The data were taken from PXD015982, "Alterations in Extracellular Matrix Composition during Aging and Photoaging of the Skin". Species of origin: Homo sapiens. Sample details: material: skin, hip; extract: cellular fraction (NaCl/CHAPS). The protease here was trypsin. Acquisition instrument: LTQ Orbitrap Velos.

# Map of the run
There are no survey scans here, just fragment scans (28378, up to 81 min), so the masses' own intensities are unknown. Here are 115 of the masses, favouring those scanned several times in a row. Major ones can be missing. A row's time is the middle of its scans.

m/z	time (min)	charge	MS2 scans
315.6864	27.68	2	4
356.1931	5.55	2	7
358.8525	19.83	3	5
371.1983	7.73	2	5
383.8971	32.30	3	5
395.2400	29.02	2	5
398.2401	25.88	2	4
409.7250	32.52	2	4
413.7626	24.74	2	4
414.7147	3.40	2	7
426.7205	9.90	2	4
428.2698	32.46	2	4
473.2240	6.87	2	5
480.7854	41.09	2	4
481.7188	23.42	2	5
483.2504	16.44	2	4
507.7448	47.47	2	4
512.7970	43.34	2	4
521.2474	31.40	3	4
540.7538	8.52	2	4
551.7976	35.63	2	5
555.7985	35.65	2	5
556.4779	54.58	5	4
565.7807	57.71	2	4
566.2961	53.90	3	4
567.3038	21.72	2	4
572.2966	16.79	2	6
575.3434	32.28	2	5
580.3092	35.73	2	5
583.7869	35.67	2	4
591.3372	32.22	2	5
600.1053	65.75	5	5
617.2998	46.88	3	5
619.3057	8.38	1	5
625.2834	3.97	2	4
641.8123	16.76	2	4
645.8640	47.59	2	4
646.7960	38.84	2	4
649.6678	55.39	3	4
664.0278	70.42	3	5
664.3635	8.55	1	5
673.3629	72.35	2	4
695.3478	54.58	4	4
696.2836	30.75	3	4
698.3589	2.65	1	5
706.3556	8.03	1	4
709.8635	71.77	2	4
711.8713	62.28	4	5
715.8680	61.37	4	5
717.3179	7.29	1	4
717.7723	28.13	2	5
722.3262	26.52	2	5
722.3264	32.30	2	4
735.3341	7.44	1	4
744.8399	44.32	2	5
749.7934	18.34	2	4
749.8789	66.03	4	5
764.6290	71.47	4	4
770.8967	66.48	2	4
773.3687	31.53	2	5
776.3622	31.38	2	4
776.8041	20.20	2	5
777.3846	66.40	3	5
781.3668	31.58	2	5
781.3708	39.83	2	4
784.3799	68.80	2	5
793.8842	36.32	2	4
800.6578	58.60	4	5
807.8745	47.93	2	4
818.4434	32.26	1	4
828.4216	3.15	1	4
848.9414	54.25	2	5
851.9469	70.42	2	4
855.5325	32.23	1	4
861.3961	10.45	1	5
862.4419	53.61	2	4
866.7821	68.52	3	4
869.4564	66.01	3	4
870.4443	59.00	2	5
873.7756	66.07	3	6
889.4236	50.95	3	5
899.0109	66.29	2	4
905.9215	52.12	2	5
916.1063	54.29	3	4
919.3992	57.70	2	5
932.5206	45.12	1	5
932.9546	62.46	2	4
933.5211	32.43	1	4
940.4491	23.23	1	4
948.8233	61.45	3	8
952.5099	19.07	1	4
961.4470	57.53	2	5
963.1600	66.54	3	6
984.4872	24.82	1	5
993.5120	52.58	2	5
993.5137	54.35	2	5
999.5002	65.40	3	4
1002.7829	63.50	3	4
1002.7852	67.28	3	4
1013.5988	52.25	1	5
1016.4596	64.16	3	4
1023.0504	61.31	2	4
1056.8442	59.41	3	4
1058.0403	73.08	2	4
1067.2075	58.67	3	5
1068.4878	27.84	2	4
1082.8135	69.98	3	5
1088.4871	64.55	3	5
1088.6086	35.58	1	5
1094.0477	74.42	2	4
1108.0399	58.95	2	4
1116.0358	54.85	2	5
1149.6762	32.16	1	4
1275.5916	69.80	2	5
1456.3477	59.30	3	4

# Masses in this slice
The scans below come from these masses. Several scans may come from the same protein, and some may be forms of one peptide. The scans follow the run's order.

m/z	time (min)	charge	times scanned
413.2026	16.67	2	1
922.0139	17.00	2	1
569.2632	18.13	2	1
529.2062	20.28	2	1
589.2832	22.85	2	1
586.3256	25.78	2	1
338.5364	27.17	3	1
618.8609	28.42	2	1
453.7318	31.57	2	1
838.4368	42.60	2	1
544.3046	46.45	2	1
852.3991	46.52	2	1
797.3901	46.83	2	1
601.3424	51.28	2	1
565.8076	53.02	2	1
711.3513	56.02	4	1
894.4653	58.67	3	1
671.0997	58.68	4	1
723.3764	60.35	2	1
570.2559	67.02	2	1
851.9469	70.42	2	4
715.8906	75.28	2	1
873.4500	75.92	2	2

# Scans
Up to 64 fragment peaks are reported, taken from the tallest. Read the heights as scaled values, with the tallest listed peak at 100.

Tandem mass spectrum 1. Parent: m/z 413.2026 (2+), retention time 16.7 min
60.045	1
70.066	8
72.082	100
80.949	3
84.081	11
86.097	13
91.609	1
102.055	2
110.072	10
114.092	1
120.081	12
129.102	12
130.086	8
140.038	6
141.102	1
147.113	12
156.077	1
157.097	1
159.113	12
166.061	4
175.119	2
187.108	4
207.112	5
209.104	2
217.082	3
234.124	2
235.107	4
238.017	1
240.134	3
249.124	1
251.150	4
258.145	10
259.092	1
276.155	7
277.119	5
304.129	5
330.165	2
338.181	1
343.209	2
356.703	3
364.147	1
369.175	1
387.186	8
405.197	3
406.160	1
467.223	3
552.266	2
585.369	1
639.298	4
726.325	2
Ranked matches:
1) VSSFEEK - 0.99
Identified fragments:
  147.11 y1
  276.16 y2
  405.20 y3
  552.27 y4
  639.30 y5
  726.33 y6
  187.11 b2
  129.10 y1-H2O
  130.09 y1-NH3
  258.15 y2-H2O
  387.19 y3-H2O
  159.11 a2
  207.11 SF-CO internal
  235.11 SF internal
  249.12 FE-CO internal
  259.09 EE internal
  277.12 FE internal
  364.15 SFE internal
  406.16 FEE internal
  60.05 immonium S
  72.08 immonium V
  84.08 immonium K-NH3
  102.06 immonium E
  120.08 immonium F

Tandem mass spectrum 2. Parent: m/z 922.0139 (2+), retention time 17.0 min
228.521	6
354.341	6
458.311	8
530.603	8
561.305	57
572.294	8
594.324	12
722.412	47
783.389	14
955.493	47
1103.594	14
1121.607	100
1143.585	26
Ranked matches:
1) RDLEHLMLLIGELYK - 0.60
Identified fragments:
  722.41 y6
  1121.61 b9
  561.31 b9++
  1103.59 b9-H2O

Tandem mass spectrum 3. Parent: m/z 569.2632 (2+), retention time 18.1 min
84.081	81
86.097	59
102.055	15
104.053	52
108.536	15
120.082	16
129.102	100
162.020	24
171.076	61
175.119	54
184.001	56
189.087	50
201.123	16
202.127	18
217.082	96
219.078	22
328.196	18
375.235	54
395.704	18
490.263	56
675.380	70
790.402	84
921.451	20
Ranked matches:
1) TDMDGKDSIR - 0.99
Identified fragments:
  175.12 y1
  375.24 y3
  490.26 y4
  675.38 y6
  790.40 y7
  395.70 y7++
  921.45 y8
  217.08 b2
  189.09 a2
  201.12 SI internal
  84.08 immonium K-NH3
  86.10 immonium L/I
  104.05 immonium M

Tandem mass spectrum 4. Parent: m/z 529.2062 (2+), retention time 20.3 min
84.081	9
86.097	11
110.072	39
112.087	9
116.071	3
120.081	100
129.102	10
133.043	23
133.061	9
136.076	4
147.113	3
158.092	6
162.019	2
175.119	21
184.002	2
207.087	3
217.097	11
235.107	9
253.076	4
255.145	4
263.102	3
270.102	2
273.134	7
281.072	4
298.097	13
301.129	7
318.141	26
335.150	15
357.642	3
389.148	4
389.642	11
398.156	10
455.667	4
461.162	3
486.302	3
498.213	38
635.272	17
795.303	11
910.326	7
Ranked matches:
1) FDC(cam)HYC(cam)R - 0.90
Identified fragments:
  175.12 y1
  335.15 y2
  498.21 y3
  635.27 y4
  318.14 y4++
  795.30 y5
  398.16 y5++
  910.33 y6
  455.67 y6++
  263.10 b2
  158.09 y1-NH3
  389.64 y5-NH3++
  235.11 a2
  270.10 C(cam)H-CO internal
  273.13 HY-CO internal
  298.10 C(cam)H internal
  301.13 HY internal
  461.16 C(cam)HY internal
  110.07 immonium H
  112.09 immonium R-NH3
  120.08 immonium F
  133.04 immonium C(cam)
  136.08 immonium Y

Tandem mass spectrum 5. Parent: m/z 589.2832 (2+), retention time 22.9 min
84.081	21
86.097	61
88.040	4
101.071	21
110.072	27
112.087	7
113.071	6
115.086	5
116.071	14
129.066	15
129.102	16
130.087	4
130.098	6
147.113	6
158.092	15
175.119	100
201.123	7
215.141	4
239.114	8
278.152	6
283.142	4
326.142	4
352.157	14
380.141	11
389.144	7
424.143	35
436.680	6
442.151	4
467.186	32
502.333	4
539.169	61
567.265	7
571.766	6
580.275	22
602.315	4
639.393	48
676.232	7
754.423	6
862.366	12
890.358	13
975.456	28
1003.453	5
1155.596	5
Ranked matches:
1) GAGTDDHTLIR with a sodium ion in place of a proton (+21.982 Da) (unlocalised) - 0.90
Identified fragments:
  175.12 y1
  502.33 y4
  639.39 y5
  754.42 y6
  129.07 b2
  424.14 b5
  539.17 b6
  676.23 b7
  389.14 b8++
  890.36 b9
  1003.45 b10
  975.46 y8-NH3
  380.14 b8-H2O++
  436.68 b9-H2O++
  101.07 a2
  158.09 a3
  862.37 a9
  580.28 parent-H2O++
  215.14 TL internal
  239.11 HT internal
  86.10 immonium L/I
  88.04 immonium D
  110.07 immonium H
  112.09 immonium R-NH3

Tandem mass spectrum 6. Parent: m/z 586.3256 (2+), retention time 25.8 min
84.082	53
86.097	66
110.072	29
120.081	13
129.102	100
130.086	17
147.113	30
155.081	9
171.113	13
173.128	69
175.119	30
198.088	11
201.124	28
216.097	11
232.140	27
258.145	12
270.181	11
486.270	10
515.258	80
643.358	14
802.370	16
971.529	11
Ranked matches:
1) SLGSALKPGEGR - 0.99
Identified fragments:
  175.12 y1
  232.14 y2
  515.26 y5
  643.36 y6
  971.53 y10
  486.27 y10++
  201.12 b2
  258.15 b3
  173.13 a2
  155.08 PG internal
  171.11 LG internal
  198.09 GSA-H2O internal
  216.10 GSA internal
  84.08 immonium K-NH3
  86.10 immonium L/I

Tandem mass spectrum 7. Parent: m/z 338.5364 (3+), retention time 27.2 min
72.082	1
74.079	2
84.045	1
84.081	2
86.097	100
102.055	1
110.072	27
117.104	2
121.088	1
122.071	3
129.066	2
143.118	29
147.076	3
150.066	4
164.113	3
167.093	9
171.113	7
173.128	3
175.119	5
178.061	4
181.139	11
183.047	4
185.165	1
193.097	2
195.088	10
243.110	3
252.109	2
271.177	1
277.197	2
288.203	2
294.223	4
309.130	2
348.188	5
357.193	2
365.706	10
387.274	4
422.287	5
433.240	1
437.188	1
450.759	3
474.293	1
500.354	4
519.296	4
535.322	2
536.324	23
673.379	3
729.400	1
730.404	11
Ranked matches:
1) LGLGHNQIR(+6) - 0.99
Identified fragments:
  181.14 y1
  294.22 y2
  536.32 y4
  673.38 y5
  730.40 y6
  365.71 y6++
  450.76 y8++
  171.11 b2
  164.11 y1-NH3
  277.20 y2-NH3
  519.30 y4-NH3
  357.19 y6-NH3++
  143.12 a2
  167.09 GH-CO internal
  195.09 GH internal
  243.11 NQ internal
  252.11 HN internal
  309.13 GHN internal
  437.19 GHNQ internal
  84.05 immonium Q-NH3
  86.10 immonium L/I
  110.07 immonium H

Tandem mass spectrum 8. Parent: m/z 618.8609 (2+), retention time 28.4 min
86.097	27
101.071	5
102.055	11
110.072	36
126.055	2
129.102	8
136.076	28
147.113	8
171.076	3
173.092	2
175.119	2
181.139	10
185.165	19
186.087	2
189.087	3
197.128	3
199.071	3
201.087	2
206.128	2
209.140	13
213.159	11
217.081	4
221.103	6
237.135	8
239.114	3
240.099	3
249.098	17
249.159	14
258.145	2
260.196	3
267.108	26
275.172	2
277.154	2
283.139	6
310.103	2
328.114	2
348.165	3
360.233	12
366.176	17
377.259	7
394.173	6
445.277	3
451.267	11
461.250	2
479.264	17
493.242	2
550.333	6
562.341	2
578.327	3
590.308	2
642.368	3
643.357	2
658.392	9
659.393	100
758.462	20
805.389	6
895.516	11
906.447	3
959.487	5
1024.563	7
Ranked matches:
1) LVEHVPGQPVR(+6) - 0.99
Identified fragments:
  181.14 y1
  377.26 y3
  562.34 y5
  659.39 y6
  758.46 y7
  895.52 y8
  1024.56 y9
  213.16 b2
  479.26 b4
  578.33 b5
  360.23 y3-NH3
  642.37 y6-NH3
  461.25 b4-H2O
  185.17 a2
  451.27 a4
  550.33 a5
  186.09 GQ internal
  197.13 VP internal
  209.14 HV-CO internal
  237.14 HV internal
  239.11 EH-CO internal
  249.10 EH-H2O internal
  267.11 EH internal
  283.14 PGQ internal
  348.17 VEH-H2O internal
  366.18 VEH internal
  86.10 immonium L/I
  101.07 immonium Q
  102.06 immonium E
  110.07 immonium H

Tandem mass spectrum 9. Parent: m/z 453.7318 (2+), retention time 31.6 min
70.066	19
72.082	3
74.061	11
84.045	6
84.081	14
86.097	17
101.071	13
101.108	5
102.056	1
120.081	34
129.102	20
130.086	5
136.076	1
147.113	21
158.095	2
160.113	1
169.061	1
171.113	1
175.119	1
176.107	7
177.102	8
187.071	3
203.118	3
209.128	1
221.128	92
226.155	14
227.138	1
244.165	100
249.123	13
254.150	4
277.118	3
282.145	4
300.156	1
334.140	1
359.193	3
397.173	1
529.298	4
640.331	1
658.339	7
Ranked matches:
1) TFEGIDPK - 0.99
Identified fragments:
  147.11 y1
  244.17 y2
  359.19 y3
  529.30 y5
  658.34 y6
  249.12 b2
  129.10 y1-H2O
  130.09 y1-NH3
  226.16 y2-H2O
  227.14 y2-NH3
  640.33 y6-H2O
  74.06 a1
  221.13 a2
  169.06 EG-H2O internal
  171.11 GI internal
  187.07 EG internal
  277.12 FE internal
  282.15 EGI-H2O internal
  300.16 EGI internal
  334.14 FEG internal
  70.07 immonium P
  84.05 immonium E-H2O
  84.08 immonium K-NH3
  86.10 immonium L/I
  101.11 immonium K
  102.06 immonium E
  120.08 immonium F

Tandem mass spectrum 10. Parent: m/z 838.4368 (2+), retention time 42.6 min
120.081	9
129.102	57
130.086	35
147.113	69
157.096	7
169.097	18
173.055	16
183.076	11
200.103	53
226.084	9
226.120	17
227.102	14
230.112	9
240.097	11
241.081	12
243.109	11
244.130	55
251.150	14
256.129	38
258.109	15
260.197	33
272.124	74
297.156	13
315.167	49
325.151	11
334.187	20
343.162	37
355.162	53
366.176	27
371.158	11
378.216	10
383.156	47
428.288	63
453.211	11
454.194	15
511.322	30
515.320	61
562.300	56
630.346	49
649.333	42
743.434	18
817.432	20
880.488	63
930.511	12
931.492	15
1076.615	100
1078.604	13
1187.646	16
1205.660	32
Ranked matches:
1) N(deam)GVAQEPVHLDSPAIK - 0.95
Identified fragments:
  147.11 y1
  260.20 y2
  428.29 y4
  515.32 y5
  630.35 y6
  743.43 y7
  880.49 y8
  1076.62 y10
  1205.66 y11
  173.06 b2
  272.12 b3
  343.16 b4
  129.10 y1-H2O
  130.09 y1-NH3
  1187.65 y11-H2O
  325.15 b4-H2O
  453.21 b5-H2O
  454.19 b5-NH3
  244.13 a3
  315.17 a4
  157.10 GV internal
  169.10 PA internal
  200.10 AQ internal
  227.10 EP internal
  240.10 QE-H2O internal
  251.15 HL internal
  256.13 SPA internal
  258.11 QE internal
  334.19 PVH internal
  355.16 QEP internal
  366.18 HLD internal
  371.16 DSPA internal
  562.30 PVHLD internal
  649.33 PVHLDS internal

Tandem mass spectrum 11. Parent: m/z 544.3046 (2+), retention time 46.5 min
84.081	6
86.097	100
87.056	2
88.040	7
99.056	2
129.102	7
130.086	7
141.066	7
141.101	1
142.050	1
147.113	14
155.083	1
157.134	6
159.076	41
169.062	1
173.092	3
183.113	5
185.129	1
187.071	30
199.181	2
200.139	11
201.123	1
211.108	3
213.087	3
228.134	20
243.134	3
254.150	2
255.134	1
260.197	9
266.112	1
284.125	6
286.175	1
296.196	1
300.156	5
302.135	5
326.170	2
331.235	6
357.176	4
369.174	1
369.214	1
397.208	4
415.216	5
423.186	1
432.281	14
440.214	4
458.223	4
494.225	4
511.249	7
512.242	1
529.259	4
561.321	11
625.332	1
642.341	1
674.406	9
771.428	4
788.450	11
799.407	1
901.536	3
Ranked matches:
1) DALNIETAIK - 0.99
Identified fragments:
  147.11 y1
  260.20 y2
  331.24 y3
  432.28 y4
  561.32 y5
  674.41 y6
  788.45 y7
  901.54 y8
  187.07 b2
  300.16 b3
  129.10 y1-H2O
  130.09 y1-NH3
  771.43 y7-NH3
  169.06 b2-H2O
  88.04 a1
  159.08 a2
  155.08 TA-H2O internal
  157.13 AL-CO internal
  173.09 TA internal
  185.13 AL internal
  200.14 LN-CO internal
  228.13 LN internal
  243.13 IE internal
  284.13 ETA-H2O internal
  286.18 TAI internal
  302.14 ETA internal
  357.18 NIE internal
  415.22 IETA internal
  458.22 NIET internal
  84.08 immonium K-NH3
  86.10 immonium L/I
  87.06 immonium N

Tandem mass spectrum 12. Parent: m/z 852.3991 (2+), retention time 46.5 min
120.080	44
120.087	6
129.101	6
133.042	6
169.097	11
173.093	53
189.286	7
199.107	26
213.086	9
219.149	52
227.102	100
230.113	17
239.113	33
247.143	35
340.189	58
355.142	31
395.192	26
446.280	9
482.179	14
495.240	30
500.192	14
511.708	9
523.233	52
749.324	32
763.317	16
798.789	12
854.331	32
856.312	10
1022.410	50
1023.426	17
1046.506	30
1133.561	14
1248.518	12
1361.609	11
Ranked matches:
1) THTC(cam)PPC(cam)PAPELLGGP - 0.99
Identified fragments:
  173.09 y2
  230.11 y3
  239.11 b2
  500.19 b4
  854.33 b7
  1022.41 b9
  511.71 b9++
  1248.52 b11
  1361.61 b12
  482.18 b4-H2O
  340.19 PEL internal
  355.14 C(cam)PP internal
  395.19 PAPE internal
  523.23 PPC(cam)PA internal
  133.04 immonium C(cam)

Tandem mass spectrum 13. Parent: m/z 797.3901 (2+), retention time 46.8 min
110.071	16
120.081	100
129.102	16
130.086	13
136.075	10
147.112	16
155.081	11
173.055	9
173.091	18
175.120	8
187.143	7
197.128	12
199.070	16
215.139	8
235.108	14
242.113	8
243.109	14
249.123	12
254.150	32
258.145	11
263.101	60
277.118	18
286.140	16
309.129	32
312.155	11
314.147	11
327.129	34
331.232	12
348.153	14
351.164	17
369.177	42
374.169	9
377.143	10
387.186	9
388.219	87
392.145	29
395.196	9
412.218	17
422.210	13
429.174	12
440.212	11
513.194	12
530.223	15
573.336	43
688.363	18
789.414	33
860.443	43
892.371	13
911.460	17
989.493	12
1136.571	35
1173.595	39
Ranked matches:
1) DGLTAFEATDNQAIK - 0.99
Identified fragments:
  147.11 y1
  331.23 y3
  573.34 y5
  688.36 y6
  789.41 y7
  860.44 y8
  989.49 y9
  1136.57 y10
  173.06 b2
  286.14 b3
  387.19 b4
  129.10 y1-H2O
  130.09 y1-NH3
  422.21 y8-NH3++
  369.18 b4-H2O
  440.21 b5-H2O
  258.15 a3
  314.15 NQA internal
  348.15 AFE internal
  429.17 DNQA internal
  120.08 immonium F

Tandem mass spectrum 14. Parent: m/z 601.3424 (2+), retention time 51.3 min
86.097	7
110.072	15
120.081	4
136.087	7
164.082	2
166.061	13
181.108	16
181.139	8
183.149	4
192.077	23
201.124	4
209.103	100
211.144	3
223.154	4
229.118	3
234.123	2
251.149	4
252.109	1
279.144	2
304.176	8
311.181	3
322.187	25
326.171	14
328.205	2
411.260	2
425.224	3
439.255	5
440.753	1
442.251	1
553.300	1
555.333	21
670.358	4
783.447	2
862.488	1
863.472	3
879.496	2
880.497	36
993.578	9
Ranked matches:
1) AHLPLDINFR(+6) - 0.99
Identified fragments:
  181.14 y1
  328.21 y2
  442.25 y3
  555.33 y4
  670.36 y5
  783.45 y6
  880.50 y7
  440.75 y7++
  993.58 y8
  209.10 b2
  322.19 b3
  311.18 y2-NH3
  425.22 y3-NH3
  862.49 y7-H2O
  863.47 y7-NH3
  304.18 b3-H2O
  181.11 a2
  183.15 LP-CO internal
  201.12 LD-CO internal
  211.14 LP internal
  223.15 HL-CO internal
  229.12 LD internal
  251.15 HL internal
  326.17 PLD internal
  439.26 LPLD internal
  553.30 PLDIN internal
  86.10 immonium L/I
  110.07 immonium H
  120.08 immonium F

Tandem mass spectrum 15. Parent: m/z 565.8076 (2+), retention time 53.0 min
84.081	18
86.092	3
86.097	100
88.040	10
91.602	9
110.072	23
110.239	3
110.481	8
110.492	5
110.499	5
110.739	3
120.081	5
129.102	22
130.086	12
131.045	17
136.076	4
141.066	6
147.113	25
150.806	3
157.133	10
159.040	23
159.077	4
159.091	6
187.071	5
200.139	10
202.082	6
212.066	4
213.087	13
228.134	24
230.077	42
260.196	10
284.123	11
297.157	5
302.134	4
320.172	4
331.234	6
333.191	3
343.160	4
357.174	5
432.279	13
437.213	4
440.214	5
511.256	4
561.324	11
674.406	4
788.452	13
Compared with scan 11, the neutral mass is about 43.01 Da heavier. Shared peaks include scan 11's y1, y2, y3, y4, y5, y6 and y7. Shifted by that mass: that scan's b2 to 230.08, b3 to 343.16.
Ranked matches:
1) (carb)-DALNIETAIK - 0.85
Identified fragments:
  147.11 y1
  260.20 y2
  331.23 y3
  432.28 y4
  561.32 y5
  674.41 y6
  788.45 y7
  159.04 b1
  230.08 b2
  343.16 b3
  129.10 y1-H2O
  130.09 y1-NH3
  212.07 b2-H2O
  131.05 a1
  202.08 a2
  200.14 LN-CO internal
  228.13 LN internal
  284.12 ETA-H2O internal
  302.13 ETA internal
  357.17 NIE internal
  84.08 immonium K-NH3
  86.10 immonium L/I
  88.04 immonium D

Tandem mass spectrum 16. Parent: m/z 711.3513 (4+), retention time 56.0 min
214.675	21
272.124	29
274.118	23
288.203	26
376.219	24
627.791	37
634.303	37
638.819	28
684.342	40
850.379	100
Ranked matches:
1) VDKHPDSTTLC(cam)LIAAEAGLSEEETQK - 0.60
Identified fragments:
  376.22 y3
  634.30 y5
  850.38 y7
  627.79 b11++
  684.34 b12++
  272.12 AAE internal

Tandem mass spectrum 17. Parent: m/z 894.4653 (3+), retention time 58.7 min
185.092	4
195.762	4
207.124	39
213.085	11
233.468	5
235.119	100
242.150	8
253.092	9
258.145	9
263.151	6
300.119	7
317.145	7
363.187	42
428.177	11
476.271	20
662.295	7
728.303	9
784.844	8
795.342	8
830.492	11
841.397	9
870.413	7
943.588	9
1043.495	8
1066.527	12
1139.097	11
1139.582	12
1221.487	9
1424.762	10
Ranked matches:
1) AVPHPDSQPDTIDHDLLLLQLSEK - 0.60
Identified fragments:
  363.19 y3
  476.27 y4
  830.49 y7
  943.59 y8
  1139.10 y20++
  258.15 y2-H2O
  300.12 PDS internal
  428.18 PDSQ internal

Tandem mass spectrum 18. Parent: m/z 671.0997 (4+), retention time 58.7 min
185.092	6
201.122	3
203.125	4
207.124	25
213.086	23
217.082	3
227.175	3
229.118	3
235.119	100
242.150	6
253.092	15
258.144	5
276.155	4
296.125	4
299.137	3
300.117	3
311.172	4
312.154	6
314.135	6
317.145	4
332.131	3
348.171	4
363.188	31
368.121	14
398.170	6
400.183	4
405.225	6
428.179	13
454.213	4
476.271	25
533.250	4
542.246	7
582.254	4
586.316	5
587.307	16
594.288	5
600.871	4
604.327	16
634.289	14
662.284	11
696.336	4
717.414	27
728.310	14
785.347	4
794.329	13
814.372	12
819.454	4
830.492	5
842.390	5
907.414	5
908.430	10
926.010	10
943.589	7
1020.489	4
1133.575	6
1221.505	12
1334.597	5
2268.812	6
Ranked matches:
1) AVPHPDSQPDTIDHDLLLLQLSEK - 0.90
Identified fragments:
  276.16 y2
  363.19 y3
  476.27 y4
  604.33 y5
  717.41 y6
  830.49 y7
  943.59 y8
  819.45 y14++
  405.23 b4
  258.14 y2-H2O
  586.32 y5-H2O
  587.31 y5-NH3
  814.37 b8-H2O
  296.13 PDT-H2O internal
  300.12 PDS internal
  314.14 PDT internal
  368.12 DHD internal
  428.18 PDSQ internal
  542.25 PDTID internal
  662.28 PHPDSQ internal

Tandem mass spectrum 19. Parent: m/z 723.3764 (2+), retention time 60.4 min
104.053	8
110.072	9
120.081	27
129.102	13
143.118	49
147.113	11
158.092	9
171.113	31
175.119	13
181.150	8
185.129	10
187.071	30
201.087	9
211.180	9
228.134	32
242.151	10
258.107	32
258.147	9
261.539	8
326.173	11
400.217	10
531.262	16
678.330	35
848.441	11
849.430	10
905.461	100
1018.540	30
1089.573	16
Ranked matches:
1) GLGEALGGLFGGGGQR - 0.99
Identified fragments:
  175.12 y1
  531.26 y6
  678.33 y7
  848.44 y9
  905.46 y10
  1018.54 y11
  1089.57 y12
  171.11 b2
  228.13 b3
  158.09 y1-NH3
  143.12 a2
  185.13 AL internal
  187.07 GE internal
  201.09 EA internal
  242.15 ALG internal
  258.11 GEA internal
  120.08 immonium F

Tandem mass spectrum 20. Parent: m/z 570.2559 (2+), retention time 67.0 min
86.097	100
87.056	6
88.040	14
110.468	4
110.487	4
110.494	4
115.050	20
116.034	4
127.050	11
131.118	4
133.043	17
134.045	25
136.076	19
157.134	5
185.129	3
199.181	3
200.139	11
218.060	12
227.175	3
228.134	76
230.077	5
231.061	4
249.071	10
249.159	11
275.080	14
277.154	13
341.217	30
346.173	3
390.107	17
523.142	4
Ranked matches:
1) (carb)-ALLYLC(cam)GGDD - 0.85
Identified fragments:
  134.05 y1
  249.07 y2
  523.14 y5
  115.05 b1
  228.13 b2
  341.22 b3
  116.03 y1-H2O
  231.06 y2-H2O
  87.06 a1
  200.14 a2
  199.18 LL-CO internal
  218.06 C(cam)G internal
  227.18 LL internal
  230.08 GGD internal
  249.16 LY-CO internal
  275.08 C(cam)GG internal
  277.15 LY internal
  390.11 C(cam)GGD internal
  86.10 immonium L/I
  88.04 immonium D
  133.04 immonium C(cam)
  136.08 immonium Y

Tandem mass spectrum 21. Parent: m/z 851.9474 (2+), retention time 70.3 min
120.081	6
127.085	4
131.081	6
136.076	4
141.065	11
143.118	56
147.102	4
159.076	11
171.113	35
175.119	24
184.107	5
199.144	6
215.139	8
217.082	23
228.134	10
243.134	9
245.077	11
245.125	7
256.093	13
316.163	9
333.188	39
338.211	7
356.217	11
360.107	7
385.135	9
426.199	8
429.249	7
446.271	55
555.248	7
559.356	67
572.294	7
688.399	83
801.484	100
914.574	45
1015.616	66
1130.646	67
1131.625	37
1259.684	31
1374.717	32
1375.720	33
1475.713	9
Ranked matches:
1) GLGTDEDTLIEILASR - 0.99
Identified fragments:
  175.12 y1
  333.19 y3
  446.27 y4
  559.36 y5
  688.40 y6
  801.48 y7
  914.57 y8
  1015.62 y9
  1130.65 y10
  1259.68 y11
  1374.72 y12
  171.11 b2
  228.13 b3
  245.13 y2-NH3
  316.16 y3-NH3
  429.25 y4-NH3
  426.20 b5-H2O
  143.12 a2
  131.08 GT-CO internal
  141.07 GT-H2O internal
  159.08 GT internal
  215.14 TL internal
  217.08 TD internal
  243.13 IE internal
  245.08 DE internal
  356.22 LIE internal
  1375.72 y12 13C

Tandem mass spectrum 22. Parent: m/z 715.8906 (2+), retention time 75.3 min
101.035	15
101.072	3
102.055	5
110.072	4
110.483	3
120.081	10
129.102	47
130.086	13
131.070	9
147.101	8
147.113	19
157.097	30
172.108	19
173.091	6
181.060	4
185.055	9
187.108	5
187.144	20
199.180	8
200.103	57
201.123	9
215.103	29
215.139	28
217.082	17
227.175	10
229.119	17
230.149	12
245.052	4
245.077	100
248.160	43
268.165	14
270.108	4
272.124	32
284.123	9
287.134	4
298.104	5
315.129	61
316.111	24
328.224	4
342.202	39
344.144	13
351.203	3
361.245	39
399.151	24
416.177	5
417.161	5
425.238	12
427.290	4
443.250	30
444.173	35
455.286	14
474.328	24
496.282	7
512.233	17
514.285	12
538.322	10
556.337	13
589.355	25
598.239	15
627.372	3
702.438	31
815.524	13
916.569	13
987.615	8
Ranked matches:
1) (carb)-GVDEATIIDILTK - 0.90
Identified fragments:
  147.11 y1
  248.16 y2
  361.25 y3
  474.33 y4
  589.36 y5
  702.44 y6
  815.52 y7
  916.57 y8
  987.62 y9
  101.04 b1
  200.10 b2
  315.13 b3
  444.17 b4
  129.10 y1-H2O
  130.09 y1-NH3
  230.15 y2-H2O
  172.11 a2
  287.13 a3
  416.18 a4
  298.10 DEA-H2O internal
  316.11 DEA internal
  328.22 TII internal
  342.20 IID internal
  344.14 VDE internal
  417.16 DEAT internal
  443.25 TIID internal
  455.29 IIDI internal
  102.06 immonium E

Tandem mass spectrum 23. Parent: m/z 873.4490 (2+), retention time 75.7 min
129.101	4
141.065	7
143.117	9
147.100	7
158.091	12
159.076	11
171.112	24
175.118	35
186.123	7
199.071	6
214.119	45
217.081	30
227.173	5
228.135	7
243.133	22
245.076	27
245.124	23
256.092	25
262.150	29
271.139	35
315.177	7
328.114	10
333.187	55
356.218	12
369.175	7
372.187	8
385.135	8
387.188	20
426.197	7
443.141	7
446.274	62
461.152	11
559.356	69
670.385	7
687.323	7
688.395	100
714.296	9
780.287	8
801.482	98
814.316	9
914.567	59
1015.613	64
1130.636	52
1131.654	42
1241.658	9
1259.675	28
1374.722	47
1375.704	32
Relative to scan 21, this peptide measures about 43.00 Da heavier. Recurring here: scan 21's y5, y6, y7, y8, y9, y10, y11 and y12. Shifted by that mass: that scan's b2 to 214.12, b3 to 271.14.
Ranked matches:
1) (carb)-GLGTDEDTLIEILASR - 0.85
Identified fragments:
  175.12 y1
  262.15 y2
  333.19 y3
  446.27 y4
  559.36 y5
  688.40 y6
  801.48 y7
  914.57 y8
  1015.61 y9
  1130.64 y10
  1259.68 y11
  1374.72 y12
  214.12 b2
  271.14 b3
  372.19 b4
  158.09 y1-NH3
  245.12 y2-NH3
  315.18 y3-H2O
  670.39 y6-H2O
  1241.66 y11-H2O
  814.32 b8-H2O
  186.12 a2
  141.07 GT-H2O internal
  143.12 LG-CO internal
  159.08 GT internal
  171.11 LG internal
  199.07 TD-H2O internal
  217.08 TD internal
  227.17 LI internal
  243.13 IE internal
  245.08 DE internal
  356.22 LIE internal
  387.19 LGTD internal
  461.15 TDED internal

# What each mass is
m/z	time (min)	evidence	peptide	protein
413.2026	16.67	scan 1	VSSFEEK	MDH2
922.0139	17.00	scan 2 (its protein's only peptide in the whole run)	RDLEHLMLLIGELYK (uncertain)	NUP205, if the peptide is right (rests on one peptide)
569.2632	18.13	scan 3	TDMDGKDSIR	CBR3
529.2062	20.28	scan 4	FDC(cam)HYC(cam)R	FHL1
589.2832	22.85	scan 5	GAGTDDHTLIR with a sodium ion in place of a proton (+21.982 Da) (unlocalised)	ANXA5
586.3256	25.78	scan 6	SLGSALKPGEGR	TRIM29
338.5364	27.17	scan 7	LGLGHNQIR(+6)	BGN
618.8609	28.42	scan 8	LVEHVPGQPVR(+6)	LAMA2
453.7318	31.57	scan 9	TFEGIDPK	GDI2
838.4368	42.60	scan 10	N(deam)GVAQEPVHLDSPAIK	A1BG
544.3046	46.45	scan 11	DALNIETAIK	ANXA2 (or a close relative)
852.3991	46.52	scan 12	THTC(cam)PPC(cam)PAPELLGGP	Immunoglobulin gamma-1 heavy chain (P0DOX5) (or a close relative)
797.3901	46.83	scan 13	DGLTAFEATDNQAIK	MTPN
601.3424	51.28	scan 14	AHLPLDINFR(+6)	LAMA4
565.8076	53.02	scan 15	(carb)-DALNIETAIK	ANXA2 (or a close relative)
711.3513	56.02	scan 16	VDKHPDSTTLC(cam)LIAAEAGLSEEETQK (uncertain)	HOPX, if the peptide is right
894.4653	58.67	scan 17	AVPHPDSQPDTIDHDLLLLQLSEK (uncertain)	CFD, if the peptide is right
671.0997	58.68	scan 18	AVPHPDSQPDTIDHDLLLLQLSEK	CFD
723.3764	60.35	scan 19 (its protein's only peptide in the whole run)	GLGEALGGLFGGGGQR	CAPNS2 (rests on one peptide)
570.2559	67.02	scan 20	(carb)-ALLYLC(cam)GGDD	ANXA2 (or a close relative)
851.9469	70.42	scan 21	GLGTDEDTLIEILASR	ANXA1
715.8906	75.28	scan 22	(carb)-GVDEATIIDILTK	ANXA1
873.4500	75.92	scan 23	(carb)-GLGTDEDTLIEILASR	ANXA1

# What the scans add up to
- Scans 11, 15 and 20: 2 peptides of Annexin A2 (ANXA2, P07355). These scans cover residues 38-47 and 330-339 of its 339 residues. Each could also come from a close relative.
- Scans 21, 22 and 23: 2 peptides of Annexin A1 (ANXA1, P04083). These scans cover residues 59-71 and 129-144 of its 346 residues.